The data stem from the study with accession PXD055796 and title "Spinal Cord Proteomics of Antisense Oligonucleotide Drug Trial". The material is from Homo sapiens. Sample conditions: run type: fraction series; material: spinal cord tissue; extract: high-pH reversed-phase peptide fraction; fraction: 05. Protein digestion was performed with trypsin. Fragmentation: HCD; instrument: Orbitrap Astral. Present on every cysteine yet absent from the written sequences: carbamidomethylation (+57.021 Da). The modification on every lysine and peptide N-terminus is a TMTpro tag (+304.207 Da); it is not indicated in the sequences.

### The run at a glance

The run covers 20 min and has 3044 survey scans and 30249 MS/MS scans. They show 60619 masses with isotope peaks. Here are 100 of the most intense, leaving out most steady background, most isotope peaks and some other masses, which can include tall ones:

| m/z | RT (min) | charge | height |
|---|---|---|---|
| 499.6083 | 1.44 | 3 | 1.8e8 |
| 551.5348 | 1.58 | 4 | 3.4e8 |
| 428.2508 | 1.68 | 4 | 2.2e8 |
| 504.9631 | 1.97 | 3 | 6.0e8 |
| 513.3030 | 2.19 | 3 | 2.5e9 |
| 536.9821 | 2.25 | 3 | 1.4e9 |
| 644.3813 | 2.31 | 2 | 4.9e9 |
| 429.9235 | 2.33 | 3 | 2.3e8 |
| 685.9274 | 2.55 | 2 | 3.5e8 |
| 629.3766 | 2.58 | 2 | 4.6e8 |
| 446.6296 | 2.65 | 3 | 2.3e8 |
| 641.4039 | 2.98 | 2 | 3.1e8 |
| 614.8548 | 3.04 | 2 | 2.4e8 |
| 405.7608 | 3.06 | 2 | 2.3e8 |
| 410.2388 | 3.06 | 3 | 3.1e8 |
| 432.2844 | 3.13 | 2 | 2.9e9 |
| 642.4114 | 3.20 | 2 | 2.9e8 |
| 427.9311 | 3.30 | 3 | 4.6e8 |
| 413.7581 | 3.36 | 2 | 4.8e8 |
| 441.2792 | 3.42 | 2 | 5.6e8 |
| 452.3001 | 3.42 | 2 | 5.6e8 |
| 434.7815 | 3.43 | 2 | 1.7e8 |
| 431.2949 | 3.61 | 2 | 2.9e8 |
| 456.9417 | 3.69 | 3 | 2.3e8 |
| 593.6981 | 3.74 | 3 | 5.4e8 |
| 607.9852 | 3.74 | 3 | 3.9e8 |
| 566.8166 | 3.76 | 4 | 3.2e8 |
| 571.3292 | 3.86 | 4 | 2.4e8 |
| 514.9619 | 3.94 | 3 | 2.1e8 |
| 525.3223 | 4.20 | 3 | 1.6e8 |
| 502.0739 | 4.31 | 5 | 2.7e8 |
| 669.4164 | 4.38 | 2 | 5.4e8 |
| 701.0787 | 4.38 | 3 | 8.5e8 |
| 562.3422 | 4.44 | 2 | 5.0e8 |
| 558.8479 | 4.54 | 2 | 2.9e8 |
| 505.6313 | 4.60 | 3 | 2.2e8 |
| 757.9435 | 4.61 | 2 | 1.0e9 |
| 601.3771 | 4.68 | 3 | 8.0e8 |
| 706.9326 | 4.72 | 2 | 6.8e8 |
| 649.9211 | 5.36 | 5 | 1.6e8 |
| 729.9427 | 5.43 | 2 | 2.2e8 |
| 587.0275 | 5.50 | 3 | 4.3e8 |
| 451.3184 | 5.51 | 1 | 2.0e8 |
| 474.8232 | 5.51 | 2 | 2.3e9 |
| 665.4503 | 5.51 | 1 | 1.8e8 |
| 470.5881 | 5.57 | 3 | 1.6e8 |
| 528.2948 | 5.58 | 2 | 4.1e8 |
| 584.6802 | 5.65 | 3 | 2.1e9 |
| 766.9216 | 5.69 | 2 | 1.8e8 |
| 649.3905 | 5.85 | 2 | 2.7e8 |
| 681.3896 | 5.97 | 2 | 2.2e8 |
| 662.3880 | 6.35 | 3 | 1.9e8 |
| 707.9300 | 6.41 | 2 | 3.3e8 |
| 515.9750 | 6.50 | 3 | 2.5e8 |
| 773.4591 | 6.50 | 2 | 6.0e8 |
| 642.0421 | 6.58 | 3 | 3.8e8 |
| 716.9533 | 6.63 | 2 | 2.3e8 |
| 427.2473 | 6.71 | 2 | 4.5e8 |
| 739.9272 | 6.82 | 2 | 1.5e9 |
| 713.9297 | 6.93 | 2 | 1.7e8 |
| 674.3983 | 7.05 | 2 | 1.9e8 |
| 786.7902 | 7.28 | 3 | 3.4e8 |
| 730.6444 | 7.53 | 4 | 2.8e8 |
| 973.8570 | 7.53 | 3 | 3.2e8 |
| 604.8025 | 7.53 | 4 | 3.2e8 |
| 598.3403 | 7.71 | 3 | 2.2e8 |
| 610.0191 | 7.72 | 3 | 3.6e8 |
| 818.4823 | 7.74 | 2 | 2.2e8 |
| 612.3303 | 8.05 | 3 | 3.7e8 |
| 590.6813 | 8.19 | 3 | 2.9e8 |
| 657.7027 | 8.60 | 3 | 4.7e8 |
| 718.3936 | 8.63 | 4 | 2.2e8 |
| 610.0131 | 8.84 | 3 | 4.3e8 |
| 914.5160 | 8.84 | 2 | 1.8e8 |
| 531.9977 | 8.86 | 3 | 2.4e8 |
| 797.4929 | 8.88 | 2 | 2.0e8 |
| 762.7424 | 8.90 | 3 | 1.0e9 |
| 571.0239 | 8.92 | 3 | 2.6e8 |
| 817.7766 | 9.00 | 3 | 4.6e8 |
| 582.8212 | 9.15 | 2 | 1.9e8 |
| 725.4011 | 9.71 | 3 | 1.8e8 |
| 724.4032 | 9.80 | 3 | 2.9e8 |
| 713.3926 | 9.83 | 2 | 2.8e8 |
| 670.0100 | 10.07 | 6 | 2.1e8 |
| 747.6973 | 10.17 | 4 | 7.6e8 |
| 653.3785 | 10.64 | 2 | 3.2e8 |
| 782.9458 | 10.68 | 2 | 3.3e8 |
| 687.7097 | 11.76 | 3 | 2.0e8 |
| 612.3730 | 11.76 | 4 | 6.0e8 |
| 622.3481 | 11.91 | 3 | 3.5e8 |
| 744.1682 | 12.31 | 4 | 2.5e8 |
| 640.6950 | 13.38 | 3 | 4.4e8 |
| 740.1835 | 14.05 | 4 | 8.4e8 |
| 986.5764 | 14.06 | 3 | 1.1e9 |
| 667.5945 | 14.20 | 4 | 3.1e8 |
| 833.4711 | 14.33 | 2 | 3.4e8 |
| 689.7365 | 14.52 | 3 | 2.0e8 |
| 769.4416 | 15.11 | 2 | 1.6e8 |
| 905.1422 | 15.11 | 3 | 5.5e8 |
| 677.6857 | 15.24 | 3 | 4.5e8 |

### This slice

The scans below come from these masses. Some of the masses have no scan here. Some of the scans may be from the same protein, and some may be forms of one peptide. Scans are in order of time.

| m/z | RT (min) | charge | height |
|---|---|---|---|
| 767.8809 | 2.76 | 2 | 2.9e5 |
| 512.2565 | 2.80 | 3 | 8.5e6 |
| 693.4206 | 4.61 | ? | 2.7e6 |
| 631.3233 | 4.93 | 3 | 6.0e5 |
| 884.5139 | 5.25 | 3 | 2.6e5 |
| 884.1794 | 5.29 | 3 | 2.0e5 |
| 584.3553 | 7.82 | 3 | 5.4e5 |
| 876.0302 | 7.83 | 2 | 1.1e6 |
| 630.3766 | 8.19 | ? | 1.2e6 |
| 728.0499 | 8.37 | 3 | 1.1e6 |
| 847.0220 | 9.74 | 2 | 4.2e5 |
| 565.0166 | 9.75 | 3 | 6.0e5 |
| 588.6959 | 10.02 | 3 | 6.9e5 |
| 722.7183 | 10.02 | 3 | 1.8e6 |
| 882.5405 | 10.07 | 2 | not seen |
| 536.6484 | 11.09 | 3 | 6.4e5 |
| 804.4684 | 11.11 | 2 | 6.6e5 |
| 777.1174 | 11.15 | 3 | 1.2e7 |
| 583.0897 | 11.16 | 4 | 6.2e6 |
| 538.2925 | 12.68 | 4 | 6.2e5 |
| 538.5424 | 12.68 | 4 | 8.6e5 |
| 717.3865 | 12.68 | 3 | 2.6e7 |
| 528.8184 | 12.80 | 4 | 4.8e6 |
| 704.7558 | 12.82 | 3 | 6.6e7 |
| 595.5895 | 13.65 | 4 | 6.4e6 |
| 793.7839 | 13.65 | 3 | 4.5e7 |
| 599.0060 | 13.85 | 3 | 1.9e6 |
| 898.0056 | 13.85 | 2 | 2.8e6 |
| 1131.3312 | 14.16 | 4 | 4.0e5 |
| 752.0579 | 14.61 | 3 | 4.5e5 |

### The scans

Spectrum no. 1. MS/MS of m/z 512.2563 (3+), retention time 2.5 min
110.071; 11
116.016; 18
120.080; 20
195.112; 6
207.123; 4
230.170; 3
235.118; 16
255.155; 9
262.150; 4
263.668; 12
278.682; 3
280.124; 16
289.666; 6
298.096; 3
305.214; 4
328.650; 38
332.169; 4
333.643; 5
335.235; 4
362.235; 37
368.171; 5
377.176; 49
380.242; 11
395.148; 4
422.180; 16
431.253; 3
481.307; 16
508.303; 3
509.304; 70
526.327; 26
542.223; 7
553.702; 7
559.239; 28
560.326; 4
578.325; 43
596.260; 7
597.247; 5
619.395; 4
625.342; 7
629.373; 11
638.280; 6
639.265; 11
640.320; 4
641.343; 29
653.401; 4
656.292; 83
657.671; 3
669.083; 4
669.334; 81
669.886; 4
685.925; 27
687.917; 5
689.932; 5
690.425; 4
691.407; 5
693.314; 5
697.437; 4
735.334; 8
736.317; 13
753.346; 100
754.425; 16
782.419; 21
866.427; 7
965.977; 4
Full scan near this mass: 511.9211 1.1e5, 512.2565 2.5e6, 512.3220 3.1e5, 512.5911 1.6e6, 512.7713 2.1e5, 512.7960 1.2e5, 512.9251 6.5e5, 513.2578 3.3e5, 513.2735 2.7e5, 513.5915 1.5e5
Fragment annotation: y6 at 753.346, y5 at 656.292, b3 at 669.334, b2 at 509.304, y6^2 at 377.176, y5^2 at 328.650, b1 at 362.235, a3 at 641.343, y4 at 559.239, b4 at 782.419, F immonium at 120.080, a2 at 481.307, y4^2 at 280.124, y3 at 422.180, a4 at 754.425, int PH at 235.118, y6-NH3 at 736.317, H immonium at 110.071, y5-NH3 at 639.265, y6-H2O at 735.334, y7 at 866.427, y5-H2O at 638.280, int PP at 195.112, y6-H2O^2 at 368.171, tag ion at 305.214, int PH-CO at 207.123, y2 at 262.150, int PPH at 332.169, int PHC at 395.148, int HC at 298.096
Match: GFCLPPHCSR
How sure: very high, 99%
Next best: -
Protein: Creatine kinase B-type (CKB, P12277)

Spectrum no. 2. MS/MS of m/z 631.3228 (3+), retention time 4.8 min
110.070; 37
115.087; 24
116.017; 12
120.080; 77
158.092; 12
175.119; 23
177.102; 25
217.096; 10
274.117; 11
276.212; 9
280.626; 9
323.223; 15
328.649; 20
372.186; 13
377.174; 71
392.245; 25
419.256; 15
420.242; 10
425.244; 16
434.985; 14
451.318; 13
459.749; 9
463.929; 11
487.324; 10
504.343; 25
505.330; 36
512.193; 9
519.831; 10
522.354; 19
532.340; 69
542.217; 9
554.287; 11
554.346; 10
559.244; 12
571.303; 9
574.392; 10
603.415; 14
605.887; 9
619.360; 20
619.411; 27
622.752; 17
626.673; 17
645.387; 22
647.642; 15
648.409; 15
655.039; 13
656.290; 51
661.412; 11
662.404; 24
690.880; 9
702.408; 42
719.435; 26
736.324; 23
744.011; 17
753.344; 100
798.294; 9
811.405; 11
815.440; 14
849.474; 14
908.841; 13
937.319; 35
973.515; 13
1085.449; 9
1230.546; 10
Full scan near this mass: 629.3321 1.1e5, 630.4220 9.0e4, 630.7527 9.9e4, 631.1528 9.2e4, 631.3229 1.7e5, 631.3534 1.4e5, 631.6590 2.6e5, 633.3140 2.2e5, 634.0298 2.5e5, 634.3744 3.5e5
Fragment annotation: y6 at 753.344, F immonium at 120.080, y6^2 at 377.174, y5 at 656.290, H immonium at 110.070, b2 at 505.330, b1 at 392.245, y6-NH3 at 736.324, y1 at 175.119, y5^2 at 328.649, y4 at 559.244, y1-NH3 at 158.092, y10 at 1230.546, b2-H2O at 487.324, y4-NH3 at 542.217
Match: SIRGFCLPPHCSR with an M+1 precursor
How sure: high, 90%
Next best: -
Protein: Creatine kinase B-type (CKB, P12277)

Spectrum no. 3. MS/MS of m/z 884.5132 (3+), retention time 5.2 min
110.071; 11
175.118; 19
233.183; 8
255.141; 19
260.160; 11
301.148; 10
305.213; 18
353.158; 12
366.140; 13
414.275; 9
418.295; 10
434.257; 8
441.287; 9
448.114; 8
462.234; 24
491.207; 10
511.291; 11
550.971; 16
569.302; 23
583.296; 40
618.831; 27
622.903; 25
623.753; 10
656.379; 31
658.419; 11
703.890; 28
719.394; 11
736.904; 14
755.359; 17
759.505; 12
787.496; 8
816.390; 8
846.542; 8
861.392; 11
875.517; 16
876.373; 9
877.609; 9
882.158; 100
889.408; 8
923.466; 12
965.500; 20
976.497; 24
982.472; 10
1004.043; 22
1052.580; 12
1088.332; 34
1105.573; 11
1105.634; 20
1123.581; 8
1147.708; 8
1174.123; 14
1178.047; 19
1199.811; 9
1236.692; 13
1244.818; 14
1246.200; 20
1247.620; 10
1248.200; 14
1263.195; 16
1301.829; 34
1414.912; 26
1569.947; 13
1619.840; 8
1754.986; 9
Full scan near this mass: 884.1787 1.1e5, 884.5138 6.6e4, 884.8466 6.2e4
Fragment annotation: b8^2 at 583.296, y10 at 1301.829, y11 at 1414.912, y9^2 at 622.903, b6^2 at 462.234, y1 at 175.118, tag ion at 305.213, y9 at 1244.818, b6 at 923.466, int SHAG at 353.158, b4-H2O at 719.394, H immonium at 110.071, b2-H2O at 511.291, a1 at 414.275
Match: HSHAGELEALGGVKPAVLTR with an M+1 precursor
How sure: high, 85%
Next best: something unlisted, very low, 15%
Protein: Band 3 anion transport protein (SLC4A1, P02730)

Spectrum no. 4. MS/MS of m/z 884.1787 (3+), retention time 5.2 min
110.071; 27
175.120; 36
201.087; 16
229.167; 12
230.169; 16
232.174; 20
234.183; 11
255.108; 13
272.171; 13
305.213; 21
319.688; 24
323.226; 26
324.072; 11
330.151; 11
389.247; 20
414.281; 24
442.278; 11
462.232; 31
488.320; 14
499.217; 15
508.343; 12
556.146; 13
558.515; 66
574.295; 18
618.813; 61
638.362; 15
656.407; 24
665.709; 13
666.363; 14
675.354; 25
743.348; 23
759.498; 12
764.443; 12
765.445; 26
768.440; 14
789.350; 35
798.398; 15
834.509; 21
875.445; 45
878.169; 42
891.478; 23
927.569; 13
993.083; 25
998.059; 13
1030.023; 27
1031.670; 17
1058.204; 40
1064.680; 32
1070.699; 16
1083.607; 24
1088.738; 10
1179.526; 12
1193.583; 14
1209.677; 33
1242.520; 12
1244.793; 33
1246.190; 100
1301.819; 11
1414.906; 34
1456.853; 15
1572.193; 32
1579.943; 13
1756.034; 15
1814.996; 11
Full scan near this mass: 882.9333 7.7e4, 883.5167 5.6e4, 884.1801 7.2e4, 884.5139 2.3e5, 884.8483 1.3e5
Fragment annotation: b9^2 at 618.813, precursor-H2O^3 at 878.169, y1 at 175.120, y11 at 1414.906, y9 at 1244.793, b6^2 at 462.232, H immonium at 110.071, b10^2 at 675.354, y17^2 at 993.083, a1 at 414.281, y6 at 656.407, tag ion at 305.213, y3 at 389.247, b8-H2O^2 at 574.295, y7-H2O at 1070.699, a3 at 638.362, y4 at 488.320, b3 at 666.363, b14^2 at 998.059, y10 at 1301.819, b1 at 442.278
Match: HSHAGELEALGGVKPAVLTR
How sure: very high, 99%
Next best: -
Protein: Band 3 anion transport protein (SLC4A1, P02730)

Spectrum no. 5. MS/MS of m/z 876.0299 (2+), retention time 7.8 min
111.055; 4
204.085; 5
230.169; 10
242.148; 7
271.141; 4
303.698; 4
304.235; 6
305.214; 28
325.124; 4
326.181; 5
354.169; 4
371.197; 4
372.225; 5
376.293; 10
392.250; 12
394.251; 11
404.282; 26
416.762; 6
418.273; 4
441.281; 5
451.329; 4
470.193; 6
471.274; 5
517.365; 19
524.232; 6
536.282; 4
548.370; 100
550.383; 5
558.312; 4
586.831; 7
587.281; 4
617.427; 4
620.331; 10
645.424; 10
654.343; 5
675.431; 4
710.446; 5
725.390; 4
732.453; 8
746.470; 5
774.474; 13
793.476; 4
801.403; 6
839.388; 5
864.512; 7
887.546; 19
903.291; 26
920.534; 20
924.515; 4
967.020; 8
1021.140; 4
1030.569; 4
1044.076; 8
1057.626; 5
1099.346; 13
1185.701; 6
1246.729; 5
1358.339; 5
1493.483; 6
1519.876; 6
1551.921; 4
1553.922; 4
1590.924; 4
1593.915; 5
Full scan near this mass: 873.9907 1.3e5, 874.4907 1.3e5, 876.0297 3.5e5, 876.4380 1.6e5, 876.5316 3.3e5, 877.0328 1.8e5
Fragment annotation: y2 at 548.370, tag ion at 305.214, b1 at 404.282, b5 at 887.546, b2 at 517.365, b4 at 774.474, b3 at 645.424, a1 at 376.293, y5 at 864.512, b8-H2O at 1185.701, b7-H2O at 1057.626, a4 at 746.470, a3 at 617.427
Match: VLQEITSQPK
How sure: very high, 99%
Next best: -
Protein: Cullin-associated NEDD8-dissociated protein 1 (CAND1, Q86VP6)

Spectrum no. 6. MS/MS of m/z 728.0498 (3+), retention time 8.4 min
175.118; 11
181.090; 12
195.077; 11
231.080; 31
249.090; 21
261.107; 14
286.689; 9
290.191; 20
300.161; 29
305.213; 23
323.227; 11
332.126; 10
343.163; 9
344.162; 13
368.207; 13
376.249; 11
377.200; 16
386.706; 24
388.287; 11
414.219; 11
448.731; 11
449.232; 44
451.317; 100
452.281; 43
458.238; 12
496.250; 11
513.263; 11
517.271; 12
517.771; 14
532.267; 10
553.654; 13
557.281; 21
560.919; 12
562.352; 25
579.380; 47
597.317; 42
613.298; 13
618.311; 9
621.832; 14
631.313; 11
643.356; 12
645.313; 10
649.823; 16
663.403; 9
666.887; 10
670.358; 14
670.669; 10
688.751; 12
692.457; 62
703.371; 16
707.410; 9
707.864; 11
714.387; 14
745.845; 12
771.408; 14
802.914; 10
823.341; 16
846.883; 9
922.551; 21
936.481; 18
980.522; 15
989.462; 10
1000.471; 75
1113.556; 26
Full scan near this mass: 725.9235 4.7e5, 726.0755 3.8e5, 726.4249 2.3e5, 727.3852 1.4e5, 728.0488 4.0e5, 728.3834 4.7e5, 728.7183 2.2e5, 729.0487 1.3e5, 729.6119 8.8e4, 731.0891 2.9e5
Fragment annotation: y1 at 451.317, b6 at 1000.471, y3 at 692.457, y2 at 579.380, b1 at 452.281, b7 at 1113.556, y2-NH3 at 562.352, tag ion at 305.213, y5 at 922.551, y2^2 at 290.191, b4 at 771.408, b3 at 670.358, int NDL at 343.163
Match: FM[Oxidation]ATNDLM[Oxidation]TELQK
How sure: very high, 99%
Next best: -
Protein: Cullin-associated NEDD8-dissociated protein 1 (CAND1, Q86VP6)

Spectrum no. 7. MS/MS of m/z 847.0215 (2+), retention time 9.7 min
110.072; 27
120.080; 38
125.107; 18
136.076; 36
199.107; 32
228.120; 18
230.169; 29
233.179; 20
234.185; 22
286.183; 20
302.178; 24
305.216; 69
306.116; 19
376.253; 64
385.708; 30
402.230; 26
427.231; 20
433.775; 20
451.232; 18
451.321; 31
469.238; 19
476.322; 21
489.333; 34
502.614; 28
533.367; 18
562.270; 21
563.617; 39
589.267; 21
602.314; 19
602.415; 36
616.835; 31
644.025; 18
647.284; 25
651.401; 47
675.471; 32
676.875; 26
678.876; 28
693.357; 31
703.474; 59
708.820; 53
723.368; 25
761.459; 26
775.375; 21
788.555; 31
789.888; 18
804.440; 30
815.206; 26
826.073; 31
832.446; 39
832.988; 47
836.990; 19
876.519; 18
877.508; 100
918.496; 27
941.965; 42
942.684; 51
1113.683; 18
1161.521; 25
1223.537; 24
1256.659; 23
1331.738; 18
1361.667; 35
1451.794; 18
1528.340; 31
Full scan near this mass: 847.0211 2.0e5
Fragment annotation: y5 at 877.508, tag ion at 305.216, b1 at 376.253, b4 at 703.474, y3 at 651.401, b3 at 602.415, b2 at 489.333, a4 at 675.471, y1 at 451.321, b8 at 1113.683
Match: ALLTIPEAEK
How sure: very high, 99%
Next best: -
Protein: Cullin-associated NEDD8-dissociated protein 1 (CAND1, Q86VP6)

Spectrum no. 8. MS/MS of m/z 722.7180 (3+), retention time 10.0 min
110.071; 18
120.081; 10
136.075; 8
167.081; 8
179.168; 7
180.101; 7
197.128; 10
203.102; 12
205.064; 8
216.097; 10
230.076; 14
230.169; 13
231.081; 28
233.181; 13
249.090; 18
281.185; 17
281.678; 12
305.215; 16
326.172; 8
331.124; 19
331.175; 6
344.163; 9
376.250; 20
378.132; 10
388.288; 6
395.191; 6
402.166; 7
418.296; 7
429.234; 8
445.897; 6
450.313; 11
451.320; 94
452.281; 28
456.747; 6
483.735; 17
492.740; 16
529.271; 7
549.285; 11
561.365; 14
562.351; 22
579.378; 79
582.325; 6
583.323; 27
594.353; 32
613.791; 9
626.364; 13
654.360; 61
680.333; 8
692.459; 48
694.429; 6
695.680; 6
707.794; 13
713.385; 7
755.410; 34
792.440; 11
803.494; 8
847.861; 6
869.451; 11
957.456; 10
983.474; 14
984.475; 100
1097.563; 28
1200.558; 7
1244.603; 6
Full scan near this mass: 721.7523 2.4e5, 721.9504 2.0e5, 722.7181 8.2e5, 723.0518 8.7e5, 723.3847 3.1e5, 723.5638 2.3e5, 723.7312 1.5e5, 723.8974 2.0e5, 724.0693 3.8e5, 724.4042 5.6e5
Against scan 6, the neutral mass is about 16.00 Da lighter. Shared peaks include that scan's b1, y1, y2 and y3. Shifted by that mass: scan 6's b3 to 654.360, b4 to 755.410, b6 to 984.475, b7 to 1097.563.
Fragment annotation: b6 at 984.475, y1 at 451.320, y2 at 579.378, b3 at 654.360, y3 at 692.459, b4 at 755.410, int M[Oxidation]T-H2O at 231.081, b7 at 1097.563, b1 at 452.281, b2 at 583.323, y2-NH3 at 562.351, int TND at 331.124, int M[Oxidation]T at 249.090, tag ion at 305.215, int ND at 230.076, y2-H2O at 561.365, a3 at 626.364, y2-NH3^2 at 281.678, b5 at 869.451, F immonium at 120.081, int M[Oxidation]TE at 378.132, int TN at 216.097, y4-H2O at 803.494, b8 at 1244.603
Match: FMATNDLM[Oxidation]TELQK
How sure: very high, 99%
Next best: -
Protein: Cullin-associated NEDD8-dissociated protein 1 (CAND1, Q86VP6)

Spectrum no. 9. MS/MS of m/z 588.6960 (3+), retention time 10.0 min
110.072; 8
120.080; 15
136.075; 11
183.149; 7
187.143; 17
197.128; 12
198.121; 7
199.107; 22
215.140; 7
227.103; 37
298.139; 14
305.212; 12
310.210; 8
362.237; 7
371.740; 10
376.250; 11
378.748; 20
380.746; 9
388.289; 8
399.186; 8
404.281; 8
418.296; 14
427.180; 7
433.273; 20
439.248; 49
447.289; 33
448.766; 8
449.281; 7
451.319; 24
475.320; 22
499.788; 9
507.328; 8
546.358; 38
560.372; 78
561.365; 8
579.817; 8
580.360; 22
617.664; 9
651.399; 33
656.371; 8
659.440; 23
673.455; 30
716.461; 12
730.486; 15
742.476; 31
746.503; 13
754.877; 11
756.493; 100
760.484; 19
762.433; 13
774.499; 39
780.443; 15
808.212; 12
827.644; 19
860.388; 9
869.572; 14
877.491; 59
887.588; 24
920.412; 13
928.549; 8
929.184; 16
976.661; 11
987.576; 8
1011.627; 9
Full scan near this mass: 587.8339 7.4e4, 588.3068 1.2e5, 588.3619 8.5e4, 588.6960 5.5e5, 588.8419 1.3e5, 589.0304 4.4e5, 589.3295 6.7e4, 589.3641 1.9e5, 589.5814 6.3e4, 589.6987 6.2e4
Against scan 7, the neutral mass is about 71.04 Da heavier. Recurring here: that scan's b1, y1, y3 and y5. Moved by the same mass: that scan's b2 to 560.372 (b3 here), b3 to 673.455 (b4 here), b4 to 774.499 (b5 here).
Fragment annotation: b5-H2O at 756.493, b3 at 560.372, y5 at 877.491, y5^2 at 439.248, b5 at 774.499, int PE at 227.103, y3 at 651.399, b2 at 447.289, b4 at 673.455, y1 at 451.319, b6 at 887.588, y2 at 580.360, int PE-CO at 199.107, int LT-CO at 187.143, y4 at 780.443, b6-H2O at 869.572, int PEA at 298.139, a5 at 746.503, y4-H2O at 762.433, int LT-H2O at 197.128, tag ion at 305.212, b1 at 376.250, int PEAE at 427.180, int LT at 215.140
Match: AALLTIPEAEK
How sure: very high, 99%
Next best: -
Protein: Cullin-associated NEDD8-dissociated protein 1 (CAND1, Q86VP6)

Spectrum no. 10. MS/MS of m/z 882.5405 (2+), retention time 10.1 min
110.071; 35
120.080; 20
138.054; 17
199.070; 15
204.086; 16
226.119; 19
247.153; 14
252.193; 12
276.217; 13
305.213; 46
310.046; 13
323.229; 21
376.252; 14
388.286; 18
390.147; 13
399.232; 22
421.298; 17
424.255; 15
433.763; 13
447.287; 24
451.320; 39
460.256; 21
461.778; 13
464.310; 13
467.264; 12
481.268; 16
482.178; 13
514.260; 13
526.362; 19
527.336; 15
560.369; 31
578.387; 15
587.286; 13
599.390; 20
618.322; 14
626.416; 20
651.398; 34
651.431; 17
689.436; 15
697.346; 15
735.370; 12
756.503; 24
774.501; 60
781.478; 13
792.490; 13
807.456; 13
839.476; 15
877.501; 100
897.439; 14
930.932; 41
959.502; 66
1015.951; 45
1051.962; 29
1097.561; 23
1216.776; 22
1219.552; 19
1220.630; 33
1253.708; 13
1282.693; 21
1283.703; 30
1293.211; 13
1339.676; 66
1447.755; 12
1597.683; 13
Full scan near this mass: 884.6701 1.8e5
Same neutral mass as scan 9, in a different charge state and at about the same time. The peaks in common include scan 9's b1, b2, b3, b5, y1, y3 and y5.
Fragment annotation: y5 at 877.501, b5 at 774.501, tag ion at 305.213, y1 at 451.320, y3 at 651.398, b3 at 560.369, b5-H2O at 756.503, b2 at 447.287, b1 at 376.252
Match: AALLTIPEAEK
How sure: very high, 99%
Next best: -
Protein: Cullin-associated NEDD8-dissociated protein 1 (CAND1, Q86VP6)

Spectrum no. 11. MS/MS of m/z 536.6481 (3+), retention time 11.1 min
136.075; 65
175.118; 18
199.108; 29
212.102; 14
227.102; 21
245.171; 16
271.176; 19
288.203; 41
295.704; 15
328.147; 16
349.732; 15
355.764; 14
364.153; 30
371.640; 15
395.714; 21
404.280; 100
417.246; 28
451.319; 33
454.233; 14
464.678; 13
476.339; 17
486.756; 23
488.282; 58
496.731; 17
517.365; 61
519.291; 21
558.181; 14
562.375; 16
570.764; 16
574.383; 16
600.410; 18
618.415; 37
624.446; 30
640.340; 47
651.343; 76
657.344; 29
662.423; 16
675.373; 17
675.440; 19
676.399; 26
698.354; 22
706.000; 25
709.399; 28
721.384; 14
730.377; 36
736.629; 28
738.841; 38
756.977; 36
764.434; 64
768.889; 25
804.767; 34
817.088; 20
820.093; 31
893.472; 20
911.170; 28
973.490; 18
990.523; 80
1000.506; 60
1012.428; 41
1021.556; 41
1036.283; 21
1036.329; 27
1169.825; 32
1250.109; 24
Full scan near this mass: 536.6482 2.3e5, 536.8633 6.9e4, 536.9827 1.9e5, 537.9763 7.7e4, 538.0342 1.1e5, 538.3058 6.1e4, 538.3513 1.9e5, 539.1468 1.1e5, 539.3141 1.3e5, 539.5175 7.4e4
Fragment annotation: b1 at 404.280, y8 at 990.523, y5 at 651.343, Y immonium at 136.075, y6 at 764.434, b2 at 517.365, y4 at 488.282, y2 at 288.203, b3 at 618.415, y3 at 417.246, y8-H2O^2 at 486.756, y7 at 893.472, y2-NH3 at 271.176, y1 at 175.118, b3-H2O at 600.410, y8-NH3 at 973.490, int TPE at 328.147
Match: VLTPELYAELR
How sure: very high, 99%
Next best: -
Protein: Creatine kinase B-type (CKB, P12277)

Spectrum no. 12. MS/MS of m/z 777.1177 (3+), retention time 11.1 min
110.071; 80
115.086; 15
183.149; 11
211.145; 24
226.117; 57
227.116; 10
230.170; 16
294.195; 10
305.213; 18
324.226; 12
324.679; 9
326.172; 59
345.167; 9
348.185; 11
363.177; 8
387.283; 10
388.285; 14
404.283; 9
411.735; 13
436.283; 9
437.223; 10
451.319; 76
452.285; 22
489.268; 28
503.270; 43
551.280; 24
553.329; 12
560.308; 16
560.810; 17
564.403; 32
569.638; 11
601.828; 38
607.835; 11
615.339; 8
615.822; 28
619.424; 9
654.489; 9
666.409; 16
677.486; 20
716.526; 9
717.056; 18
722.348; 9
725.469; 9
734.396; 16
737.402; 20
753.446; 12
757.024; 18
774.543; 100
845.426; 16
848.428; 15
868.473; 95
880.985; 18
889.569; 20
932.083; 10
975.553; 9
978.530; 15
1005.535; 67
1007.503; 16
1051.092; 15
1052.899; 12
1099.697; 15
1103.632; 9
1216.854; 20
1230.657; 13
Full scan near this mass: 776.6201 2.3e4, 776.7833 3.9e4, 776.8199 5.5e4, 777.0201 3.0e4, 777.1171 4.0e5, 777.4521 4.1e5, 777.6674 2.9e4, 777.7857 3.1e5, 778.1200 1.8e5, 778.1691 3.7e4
Fragment annotation: y4 at 774.543, b5 at 868.473, H immonium at 110.071, y1 at 451.319, b6 at 1005.535, int PID at 326.172, int PQ at 226.117, b6^2 at 503.270, y2 at 564.403, b8^2 at 615.822, int PQPID at 551.280, int PI at 211.145, b1 at 452.285, y3 at 677.486, y5 at 889.569, tag ion at 305.213, b3 at 666.409, y7 at 1099.697, b8 at 1230.657, b2 at 553.329, b4 at 753.446, int PLL at 324.226, int PI-CO at 183.149, y5-H2O^2 at 436.283, int HPQ at 363.177
Match: FTISDHPQPIDPLLK
How sure: very high, 99%
Next best: -
Protein: Cullin-associated NEDD8-dissociated protein 1 (CAND1, Q86VP6)

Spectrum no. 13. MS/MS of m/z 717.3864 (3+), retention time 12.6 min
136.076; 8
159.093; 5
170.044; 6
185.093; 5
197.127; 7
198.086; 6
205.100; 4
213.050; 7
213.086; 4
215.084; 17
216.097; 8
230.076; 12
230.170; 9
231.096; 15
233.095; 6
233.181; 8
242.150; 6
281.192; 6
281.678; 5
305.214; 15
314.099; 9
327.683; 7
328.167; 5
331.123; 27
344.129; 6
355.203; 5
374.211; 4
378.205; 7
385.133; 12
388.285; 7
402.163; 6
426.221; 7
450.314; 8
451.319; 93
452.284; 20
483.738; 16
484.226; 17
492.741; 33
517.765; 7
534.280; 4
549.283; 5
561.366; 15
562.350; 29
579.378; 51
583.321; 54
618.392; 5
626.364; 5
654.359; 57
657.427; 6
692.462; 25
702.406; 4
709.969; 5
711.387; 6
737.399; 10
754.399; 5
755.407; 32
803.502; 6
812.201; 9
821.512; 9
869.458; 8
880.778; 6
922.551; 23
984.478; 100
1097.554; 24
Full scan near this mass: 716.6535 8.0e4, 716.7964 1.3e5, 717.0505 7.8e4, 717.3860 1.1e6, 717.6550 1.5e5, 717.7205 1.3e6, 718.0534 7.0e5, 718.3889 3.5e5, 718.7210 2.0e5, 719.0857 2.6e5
Relative to scan 8, this peptide measures about 15.99 Da lighter. Recurring here: that scan's b3, b4, b5, b6, b7, y1, y2 and y3.
Fragment annotation: b6 at 984.478, y1 at 451.319, b3 at 654.359, b2 at 583.321, y2 at 579.378, b4 at 755.407, y2-NH3 at 562.350, int TND at 331.123, y3 at 692.462, b7 at 1097.554, y5 at 922.551, b1 at 452.284, int MT-H2O at 215.084, int TE at 231.096, tag ion at 305.214, y2-H2O at 561.366, int ND at 230.076, b4-H2O at 737.399, y4 at 821.512, int TN at 216.097, b5 at 869.458, int TN-H2O at 198.086, int MT at 233.095, int ATND at 402.163, int LQ at 242.150, precursor-H2O^3 at 711.387, y2-NH3^2 at 281.678, a3 at 626.364, int TE-H2O at 213.086, int MT-CO at 205.100
Match: FMATNDLMTELQK
How sure: very high, 99%
Next best: -
Protein: Cullin-associated NEDD8-dissociated protein 1 (CAND1, Q86VP6)

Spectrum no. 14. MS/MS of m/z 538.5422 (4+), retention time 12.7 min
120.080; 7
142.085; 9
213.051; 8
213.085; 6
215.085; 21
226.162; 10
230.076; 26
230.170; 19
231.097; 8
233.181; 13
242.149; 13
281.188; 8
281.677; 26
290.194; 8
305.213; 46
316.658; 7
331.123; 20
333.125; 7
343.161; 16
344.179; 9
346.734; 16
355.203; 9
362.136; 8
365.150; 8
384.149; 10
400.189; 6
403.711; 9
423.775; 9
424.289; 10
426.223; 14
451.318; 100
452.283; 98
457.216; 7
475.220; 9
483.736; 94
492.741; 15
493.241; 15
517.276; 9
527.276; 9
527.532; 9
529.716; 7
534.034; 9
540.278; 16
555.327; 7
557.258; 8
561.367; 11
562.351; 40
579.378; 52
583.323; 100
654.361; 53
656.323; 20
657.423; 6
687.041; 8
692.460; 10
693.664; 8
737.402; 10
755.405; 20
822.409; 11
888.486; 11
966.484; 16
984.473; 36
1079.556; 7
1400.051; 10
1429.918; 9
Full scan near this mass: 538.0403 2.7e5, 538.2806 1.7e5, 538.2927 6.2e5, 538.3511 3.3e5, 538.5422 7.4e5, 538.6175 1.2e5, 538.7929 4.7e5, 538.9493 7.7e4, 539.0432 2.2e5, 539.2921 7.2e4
Fragment annotation: b2 at 583.323, y1 at 451.318, b1 at 452.283, b3 at 654.361, y2 at 579.378, tag ion at 305.213, y2-NH3 at 562.351, b6 at 984.473, y2-NH3^2 at 281.677, int ND at 230.076, int TND at 331.123, b4 at 755.405, y3^2 at 346.734, int NDL at 343.161, int LQ at 242.149, y2-H2O at 561.367, b4-H2O at 737.402, y1^2 at 226.162, a1 at 424.289, y3 at 692.460, precursor-NH3^4 at 534.034, int TEL at 344.179, int LMTE at 475.220, int MTE at 362.136, int TE at 231.097, y2^2 at 290.194, a2 at 555.327, F immonium at 120.080, b7-H2O at 1079.556, int TE-H2O at 213.085
Match: FMATNDLMTELQK with an M+1 precursor
How sure: very high, 99%
Next best: -
Protein: Cullin-associated NEDD8-dissociated protein 1 (CAND1, Q86VP6)

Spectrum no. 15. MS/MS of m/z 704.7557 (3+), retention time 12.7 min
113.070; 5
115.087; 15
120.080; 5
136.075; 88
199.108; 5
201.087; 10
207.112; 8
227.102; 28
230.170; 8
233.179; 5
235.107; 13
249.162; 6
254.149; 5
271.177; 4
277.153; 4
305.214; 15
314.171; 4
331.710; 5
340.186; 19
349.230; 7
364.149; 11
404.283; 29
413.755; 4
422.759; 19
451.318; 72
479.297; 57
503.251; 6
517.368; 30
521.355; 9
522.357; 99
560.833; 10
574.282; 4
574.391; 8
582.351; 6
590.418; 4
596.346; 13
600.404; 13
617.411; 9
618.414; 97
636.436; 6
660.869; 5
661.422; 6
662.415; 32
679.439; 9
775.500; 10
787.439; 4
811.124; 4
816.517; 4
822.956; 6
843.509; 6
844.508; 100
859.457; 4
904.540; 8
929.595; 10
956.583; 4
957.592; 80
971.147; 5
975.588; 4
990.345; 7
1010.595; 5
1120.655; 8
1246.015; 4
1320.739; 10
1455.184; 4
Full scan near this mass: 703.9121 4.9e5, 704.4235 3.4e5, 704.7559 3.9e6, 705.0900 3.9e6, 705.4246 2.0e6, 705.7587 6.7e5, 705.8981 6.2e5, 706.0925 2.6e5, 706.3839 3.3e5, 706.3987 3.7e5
Compared with scan 11, the neutral mass is about 504.32 Da heavier. The peaks in common include that scan's b1, b2 and b3. Shifted by that mass: scan 11's y1 to 679.439 (y3 here).
Fragment annotation: b5 at 844.508, y2 at 522.357, b3 at 618.414, Y immonium at 136.075, b6 at 957.592, y1 at 451.318, y3-NH3 at 662.415, b2 at 517.368, b1 at 404.283, int PE at 227.102, int PEL at 340.186, tag ion at 305.214, int YA at 235.107, b3-H2O at 600.404, int YAE at 364.149, a6 at 929.595, y4-NH3 at 775.500, int AE at 201.087, b9 at 1320.739, y3 at 679.439, int YA-CO at 207.112, y5-NH3 at 904.540, b7 at 1120.655, b12-NH3^2 at 822.956, int PELY at 503.251, int TP at 199.108, y3-NH3^2 at 331.710, b11-NH3^2 at 787.439, int LR[Deamidated] at 271.177, int AEL at 314.171, a5 at 816.517, a3 at 590.418, y6-NH3 at 975.588, int PELYA at 574.282, int LY at 277.153
Match: VLTPELYAELR[Deamidated]AK
How sure: high, 90%
Next best: -
Protein: Creatine kinase B-type (CKB, P12277)

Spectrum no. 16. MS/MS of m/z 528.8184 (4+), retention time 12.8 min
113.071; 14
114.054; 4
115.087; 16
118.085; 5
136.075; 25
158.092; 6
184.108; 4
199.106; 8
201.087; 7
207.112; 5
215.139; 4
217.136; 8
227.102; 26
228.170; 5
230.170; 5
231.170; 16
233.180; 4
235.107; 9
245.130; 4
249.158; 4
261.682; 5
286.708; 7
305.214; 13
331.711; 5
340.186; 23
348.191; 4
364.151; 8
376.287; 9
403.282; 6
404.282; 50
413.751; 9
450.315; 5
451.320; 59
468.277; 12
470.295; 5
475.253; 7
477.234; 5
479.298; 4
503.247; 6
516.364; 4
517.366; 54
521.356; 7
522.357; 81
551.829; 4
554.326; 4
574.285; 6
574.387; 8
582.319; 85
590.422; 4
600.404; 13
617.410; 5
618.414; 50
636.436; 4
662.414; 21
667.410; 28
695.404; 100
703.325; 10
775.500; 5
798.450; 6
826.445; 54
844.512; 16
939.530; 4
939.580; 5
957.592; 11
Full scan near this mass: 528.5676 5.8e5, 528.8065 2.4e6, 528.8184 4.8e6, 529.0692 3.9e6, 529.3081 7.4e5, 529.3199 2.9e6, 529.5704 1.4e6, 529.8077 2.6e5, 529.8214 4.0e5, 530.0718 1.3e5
Same neutral mass as scan 15, in a different charge state and at about the same time. The peaks in common include scan 15's b1, b2, b3, b5, b6, y1 and y2.
Fragment annotation: y2 at 522.357, y1 at 451.320, b2 at 517.366, b1 at 404.282, b3 at 618.414, int PE at 227.102, Y immonium at 136.075, int PEL at 340.186, y3-NH3 at 662.414, b5 at 844.512, tag ion at 305.214, b3-H2O at 600.404, b6 at 957.592, int PELYAE at 703.325, a1 at 376.287, int YA at 235.107, int TP at 199.106, int YAE at 364.151, int AE at 201.087, int PELYA at 574.285, int PELY at 503.247, y11^2 at 798.450, int YA-CO at 207.112, y2^2 at 261.682, int ELYA at 477.234, b6-H2O at 939.580, y3-NH3^2 at 331.711, y4-NH3 at 775.500, int LYA at 348.191, a3 at 590.422, int LT at 215.139
Match: VLTPELYAELR[Deamidated]AK
How sure: high, 90%
Next best: -
Protein: Creatine kinase B-type (CKB, P12277)

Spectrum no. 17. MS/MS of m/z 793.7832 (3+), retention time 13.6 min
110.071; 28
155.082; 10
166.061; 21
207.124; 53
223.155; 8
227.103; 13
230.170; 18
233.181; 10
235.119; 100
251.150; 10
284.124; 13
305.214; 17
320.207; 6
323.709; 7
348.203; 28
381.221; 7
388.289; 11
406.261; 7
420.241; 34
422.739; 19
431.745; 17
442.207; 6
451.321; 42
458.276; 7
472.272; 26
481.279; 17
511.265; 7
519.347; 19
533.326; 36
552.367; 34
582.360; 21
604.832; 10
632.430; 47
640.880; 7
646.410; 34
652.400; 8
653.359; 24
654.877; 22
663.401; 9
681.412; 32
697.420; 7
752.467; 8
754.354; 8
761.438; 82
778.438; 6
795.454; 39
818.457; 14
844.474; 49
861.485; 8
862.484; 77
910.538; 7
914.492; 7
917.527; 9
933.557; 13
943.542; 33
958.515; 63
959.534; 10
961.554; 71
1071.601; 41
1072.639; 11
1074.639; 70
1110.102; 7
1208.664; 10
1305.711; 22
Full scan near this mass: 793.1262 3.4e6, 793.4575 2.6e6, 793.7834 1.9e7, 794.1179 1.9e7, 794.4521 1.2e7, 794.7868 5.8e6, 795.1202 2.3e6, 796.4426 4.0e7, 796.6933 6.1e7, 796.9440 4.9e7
Fragment annotation: int PH at 235.119, b4 at 761.438, b5 at 862.484, b6 at 961.554, b7 at 1074.639, y5 at 958.515, int PH-CO at 207.124, b5-H2O at 844.474, y1 at 451.321, y6 at 1071.601, y4 at 795.454, b2 at 533.326, b3 at 646.410, b1 at 420.241, y2 at 552.367, b6-H2O at 943.542, y3 at 681.412, H immonium at 110.071, int LPH at 348.203, y8^2 at 653.359, y8 at 1305.711, b9^2 at 654.877, tag ion at 305.214, a6 at 933.557, int HL at 251.150, y7^2 at 604.832, y7 at 1208.664, y3-H2O at 663.401, int HL-CO at 223.155, int PHLYNE at 754.354, b13^2 at 914.492, int PHLY at 511.265
Match: DLLDTVLPHLYNETK
How sure: very high, 99%
Next best: -
Protein: Cullin-associated NEDD8-dissociated protein 1 (CAND1, Q86VP6)

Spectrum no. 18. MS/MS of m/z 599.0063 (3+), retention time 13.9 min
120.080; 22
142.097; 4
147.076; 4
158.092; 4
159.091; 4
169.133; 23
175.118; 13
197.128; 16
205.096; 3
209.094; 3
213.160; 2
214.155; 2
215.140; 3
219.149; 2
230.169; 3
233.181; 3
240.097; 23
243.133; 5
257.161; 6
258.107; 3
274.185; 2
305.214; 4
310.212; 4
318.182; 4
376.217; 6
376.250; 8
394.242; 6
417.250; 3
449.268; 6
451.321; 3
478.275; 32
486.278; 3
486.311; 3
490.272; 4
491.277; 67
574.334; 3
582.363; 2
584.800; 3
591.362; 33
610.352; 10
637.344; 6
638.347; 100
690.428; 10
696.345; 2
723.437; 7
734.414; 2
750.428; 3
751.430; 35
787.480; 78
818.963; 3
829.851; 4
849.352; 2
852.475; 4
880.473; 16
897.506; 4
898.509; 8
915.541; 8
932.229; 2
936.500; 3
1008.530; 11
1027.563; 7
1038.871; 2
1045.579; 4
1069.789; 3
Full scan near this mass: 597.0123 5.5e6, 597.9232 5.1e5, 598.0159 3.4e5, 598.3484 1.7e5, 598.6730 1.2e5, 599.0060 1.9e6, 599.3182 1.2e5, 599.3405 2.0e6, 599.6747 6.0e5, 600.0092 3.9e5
Fragment annotation: b3 at 638.347, y7 at 787.480, b2 at 491.277, b4 at 751.430, y5 at 591.362, y4 at 478.275, int EQ-H2O at 240.097, int PV-CO at 169.133, F immonium at 120.080, b5 at 880.473, int PV at 197.128, y1 at 175.118, b6 at 1008.530, a3 at 610.352, y6 at 690.428, y8-NH3 at 898.509, y8 at 915.541, b1 at 376.250, a4 at 723.437, y9-NH3 at 1027.563, y2-NH3 at 257.161, y7^2 at 394.242, int LE at 243.133, int LGF at 318.182, int PVL at 310.212, tag ion at 305.214, a5 at 852.475, y1-NH3 at 158.092, y5-NH3 at 574.334, int GF at 205.096, int EQ at 258.107, int VLGF at 417.250, int LE-CO at 215.140, y2 at 274.185, int VL at 213.160
Match: ADFLEQPVLGFVR
How sure: very high, 99%
Next best: -
Protein: Band 3 anion transport protein (SLC4A1, P02730)

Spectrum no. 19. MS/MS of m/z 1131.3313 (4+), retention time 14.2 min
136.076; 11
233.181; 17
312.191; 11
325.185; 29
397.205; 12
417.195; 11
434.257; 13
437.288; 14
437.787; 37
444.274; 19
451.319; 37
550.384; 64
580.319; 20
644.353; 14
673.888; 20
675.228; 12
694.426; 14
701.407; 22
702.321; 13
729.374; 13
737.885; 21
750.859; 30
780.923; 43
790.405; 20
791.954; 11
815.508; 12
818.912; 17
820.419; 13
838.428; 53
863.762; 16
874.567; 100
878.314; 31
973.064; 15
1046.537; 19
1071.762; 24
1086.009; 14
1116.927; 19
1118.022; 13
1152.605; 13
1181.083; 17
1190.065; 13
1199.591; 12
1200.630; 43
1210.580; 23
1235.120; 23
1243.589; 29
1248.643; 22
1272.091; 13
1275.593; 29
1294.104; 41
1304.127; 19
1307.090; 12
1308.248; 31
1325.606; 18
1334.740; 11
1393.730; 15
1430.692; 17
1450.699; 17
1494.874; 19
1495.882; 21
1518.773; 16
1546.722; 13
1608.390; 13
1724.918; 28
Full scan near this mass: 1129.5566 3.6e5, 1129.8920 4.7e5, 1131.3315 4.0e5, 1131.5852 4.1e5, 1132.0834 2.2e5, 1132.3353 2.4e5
Fragment annotation: y5 at 874.567, y2 at 550.384, b11^2 at 838.428, b10^2 at 780.923, y5^2 at 437.787, y1 at 451.319, int PVQ at 325.185, b18^2 at 1210.580, b20^2 at 1325.606, b22^2 at 1430.692, b8^2 at 644.353, b24^2 at 1546.722, b16^2 at 1118.022, int TPL at 312.191
Match: QTRPVQSWLCDPDAM[Oxidation]EQGETPLTMLQSQVPNIVK with an M+1 precursor
How sure: moderate, 75%
Next best: QTRPVQSWLCDP[Oxidation]DAMEQGETPLTMLQSQVPNIVK with an M+1 precursor, very low, 15%
These differ only in where the modification sits.
Protein: Cullin-associated NEDD8-dissociated protein 1 (CAND1, Q86VP6)

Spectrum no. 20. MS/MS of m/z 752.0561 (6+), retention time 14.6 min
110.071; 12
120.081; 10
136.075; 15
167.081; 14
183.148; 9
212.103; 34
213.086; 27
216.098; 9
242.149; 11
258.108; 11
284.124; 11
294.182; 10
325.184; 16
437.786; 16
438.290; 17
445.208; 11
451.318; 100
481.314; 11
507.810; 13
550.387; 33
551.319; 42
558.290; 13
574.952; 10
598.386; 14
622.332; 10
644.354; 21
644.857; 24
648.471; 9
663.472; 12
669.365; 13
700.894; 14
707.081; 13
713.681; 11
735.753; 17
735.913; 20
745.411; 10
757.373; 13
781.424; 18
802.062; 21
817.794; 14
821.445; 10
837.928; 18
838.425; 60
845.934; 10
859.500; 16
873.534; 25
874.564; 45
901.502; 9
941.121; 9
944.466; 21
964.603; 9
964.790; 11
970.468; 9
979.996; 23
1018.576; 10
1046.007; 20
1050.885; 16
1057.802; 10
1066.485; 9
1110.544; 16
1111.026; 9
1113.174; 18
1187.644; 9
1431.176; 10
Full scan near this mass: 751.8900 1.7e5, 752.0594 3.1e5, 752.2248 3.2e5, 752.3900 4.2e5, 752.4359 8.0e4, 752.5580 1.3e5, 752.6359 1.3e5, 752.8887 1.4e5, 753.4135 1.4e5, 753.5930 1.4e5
Fragment annotation: y1 at 451.318, b11^2 at 838.425, y5 at 874.564, b7^2 at 551.319, y2 at 550.387, b8^2 iso1 at 644.857, b14^2 at 979.996, b13^2 at 944.466, b8^2 at 644.354, y5^2 iso1 at 438.290, int PVQ at 325.184, y5^2 at 437.786, b9^2 at 700.894, y3 at 663.472, int PDA at 284.124
Match: QTRPVQSWLCDPDAMEQGETPLTMLQSQVPNIVK with an M+2 precursor
How sure: moderate, 70%
Next best: QTRPVQSWLCDPDAMEQ[Deamidated]GETPLTMLQSQVPNIVK with an M+1 precursor, very low, 5%; QTRPVQSWLCDPDAMEQGETPLTMLQ[Deamidated]SQVPNIVK with an M+1 precursor, very low, 5%; QTRPVQSWLCDPDAMEQGETPLTMLQSQ[Deamidated]VPNIVK with an M+1 precursor, very low, 5%
Deamidation and a 13C precursor both add about 1 Da.
Protein: Cullin-associated NEDD8-dissociated protein 1 (CAND1, Q86VP6)

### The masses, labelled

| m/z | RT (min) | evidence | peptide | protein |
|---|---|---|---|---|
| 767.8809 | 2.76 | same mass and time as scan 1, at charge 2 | GFCLPPHCSR | CKB |
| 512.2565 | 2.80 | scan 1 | GFCLPPHCSR | CKB |
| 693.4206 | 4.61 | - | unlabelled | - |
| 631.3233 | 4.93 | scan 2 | SIRGFCLPPHCSR with an M+1 precursor | CKB |
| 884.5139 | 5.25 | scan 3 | HSHAGELEALGGVKPAVLTR with an M+1 precursor | SLC4A1 |
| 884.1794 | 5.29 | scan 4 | HSHAGELEALGGVKPAVLTR | SLC4A1 |
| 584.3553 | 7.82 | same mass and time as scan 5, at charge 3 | VLQEITSQPK | CAND1 |
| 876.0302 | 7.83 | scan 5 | VLQEITSQPK | CAND1 |
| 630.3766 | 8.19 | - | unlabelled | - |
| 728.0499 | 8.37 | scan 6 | FM[Oxidation]ATNDLM[Oxidation]TELQK | CAND1 |
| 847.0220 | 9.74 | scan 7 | ALLTIPEAEK | CAND1 |
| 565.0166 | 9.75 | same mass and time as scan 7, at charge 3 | ALLTIPEAEK | CAND1 |
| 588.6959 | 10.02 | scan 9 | AALLTIPEAEK | CAND1 |
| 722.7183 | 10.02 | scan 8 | FMATNDLM[Oxidation]TELQK | CAND1 |
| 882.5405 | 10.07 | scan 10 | AALLTIPEAEK | CAND1 |
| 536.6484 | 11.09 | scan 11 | VLTPELYAELR | CKB |
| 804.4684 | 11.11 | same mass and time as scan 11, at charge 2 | VLTPELYAELR | CKB |
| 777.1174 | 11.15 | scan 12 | FTISDHPQPIDPLLK | CAND1 |
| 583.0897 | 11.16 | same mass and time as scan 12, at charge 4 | FTISDHPQPIDPLLK | CAND1 |
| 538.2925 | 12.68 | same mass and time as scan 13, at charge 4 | FMATNDLMTELQK | CAND1 |
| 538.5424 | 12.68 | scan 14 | FMATNDLMTELQK with an M+1 precursor | CAND1 |
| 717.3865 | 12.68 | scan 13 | FMATNDLMTELQK | CAND1 |
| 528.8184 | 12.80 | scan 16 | VLTPELYAELR[Deamidated]AK | CKB |
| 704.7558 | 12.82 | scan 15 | VLTPELYAELR[Deamidated]AK | CKB |
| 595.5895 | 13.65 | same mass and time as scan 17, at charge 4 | DLLDTVLPHLYNETK | CAND1 |
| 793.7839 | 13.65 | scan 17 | DLLDTVLPHLYNETK | CAND1 |
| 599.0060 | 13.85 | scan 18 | ADFLEQPVLGFVR | SLC4A1 |
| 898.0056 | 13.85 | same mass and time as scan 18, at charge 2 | ADFLEQPVLGFVR | SLC4A1 |
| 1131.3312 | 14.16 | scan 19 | QTRPVQSWLCDPDAM[Oxidation]EQGETPLTMLQSQVPNIVK with an M+1 precursor (site uncertain) | CAND1 |
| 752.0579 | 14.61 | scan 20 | QTRPVQSWLCDPDAMEQGETPLTMLQSQVPNIVK with an M+2 precursor (uncertain) | CAND1 |

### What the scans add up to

- Scans 1, 2, 11, 15 and 16: 4 peptides of Creatine kinase B-type (CKB, P12277). These scans cover residues 33-45 and 136-148 of its 381 residues.
- Scans 3, 4 and 18: 2 peptides of Band 3 anion transport protein (SLC4A1, P02730). These scans cover residues 161-180 and 234-246 of its 911 residues.
- Scans 5, 6, 7, 8, 9, 10, 12, 13, 14, 17, 19 and 20: 7 peptides of Cullin-associated NEDD8-dissociated protein 1 (CAND1, Q86VP6). These scans cover residues 24-36, 404-437, 895-904, 991-1005, 1043-1057 and 1181-1191 of its 1230 residues.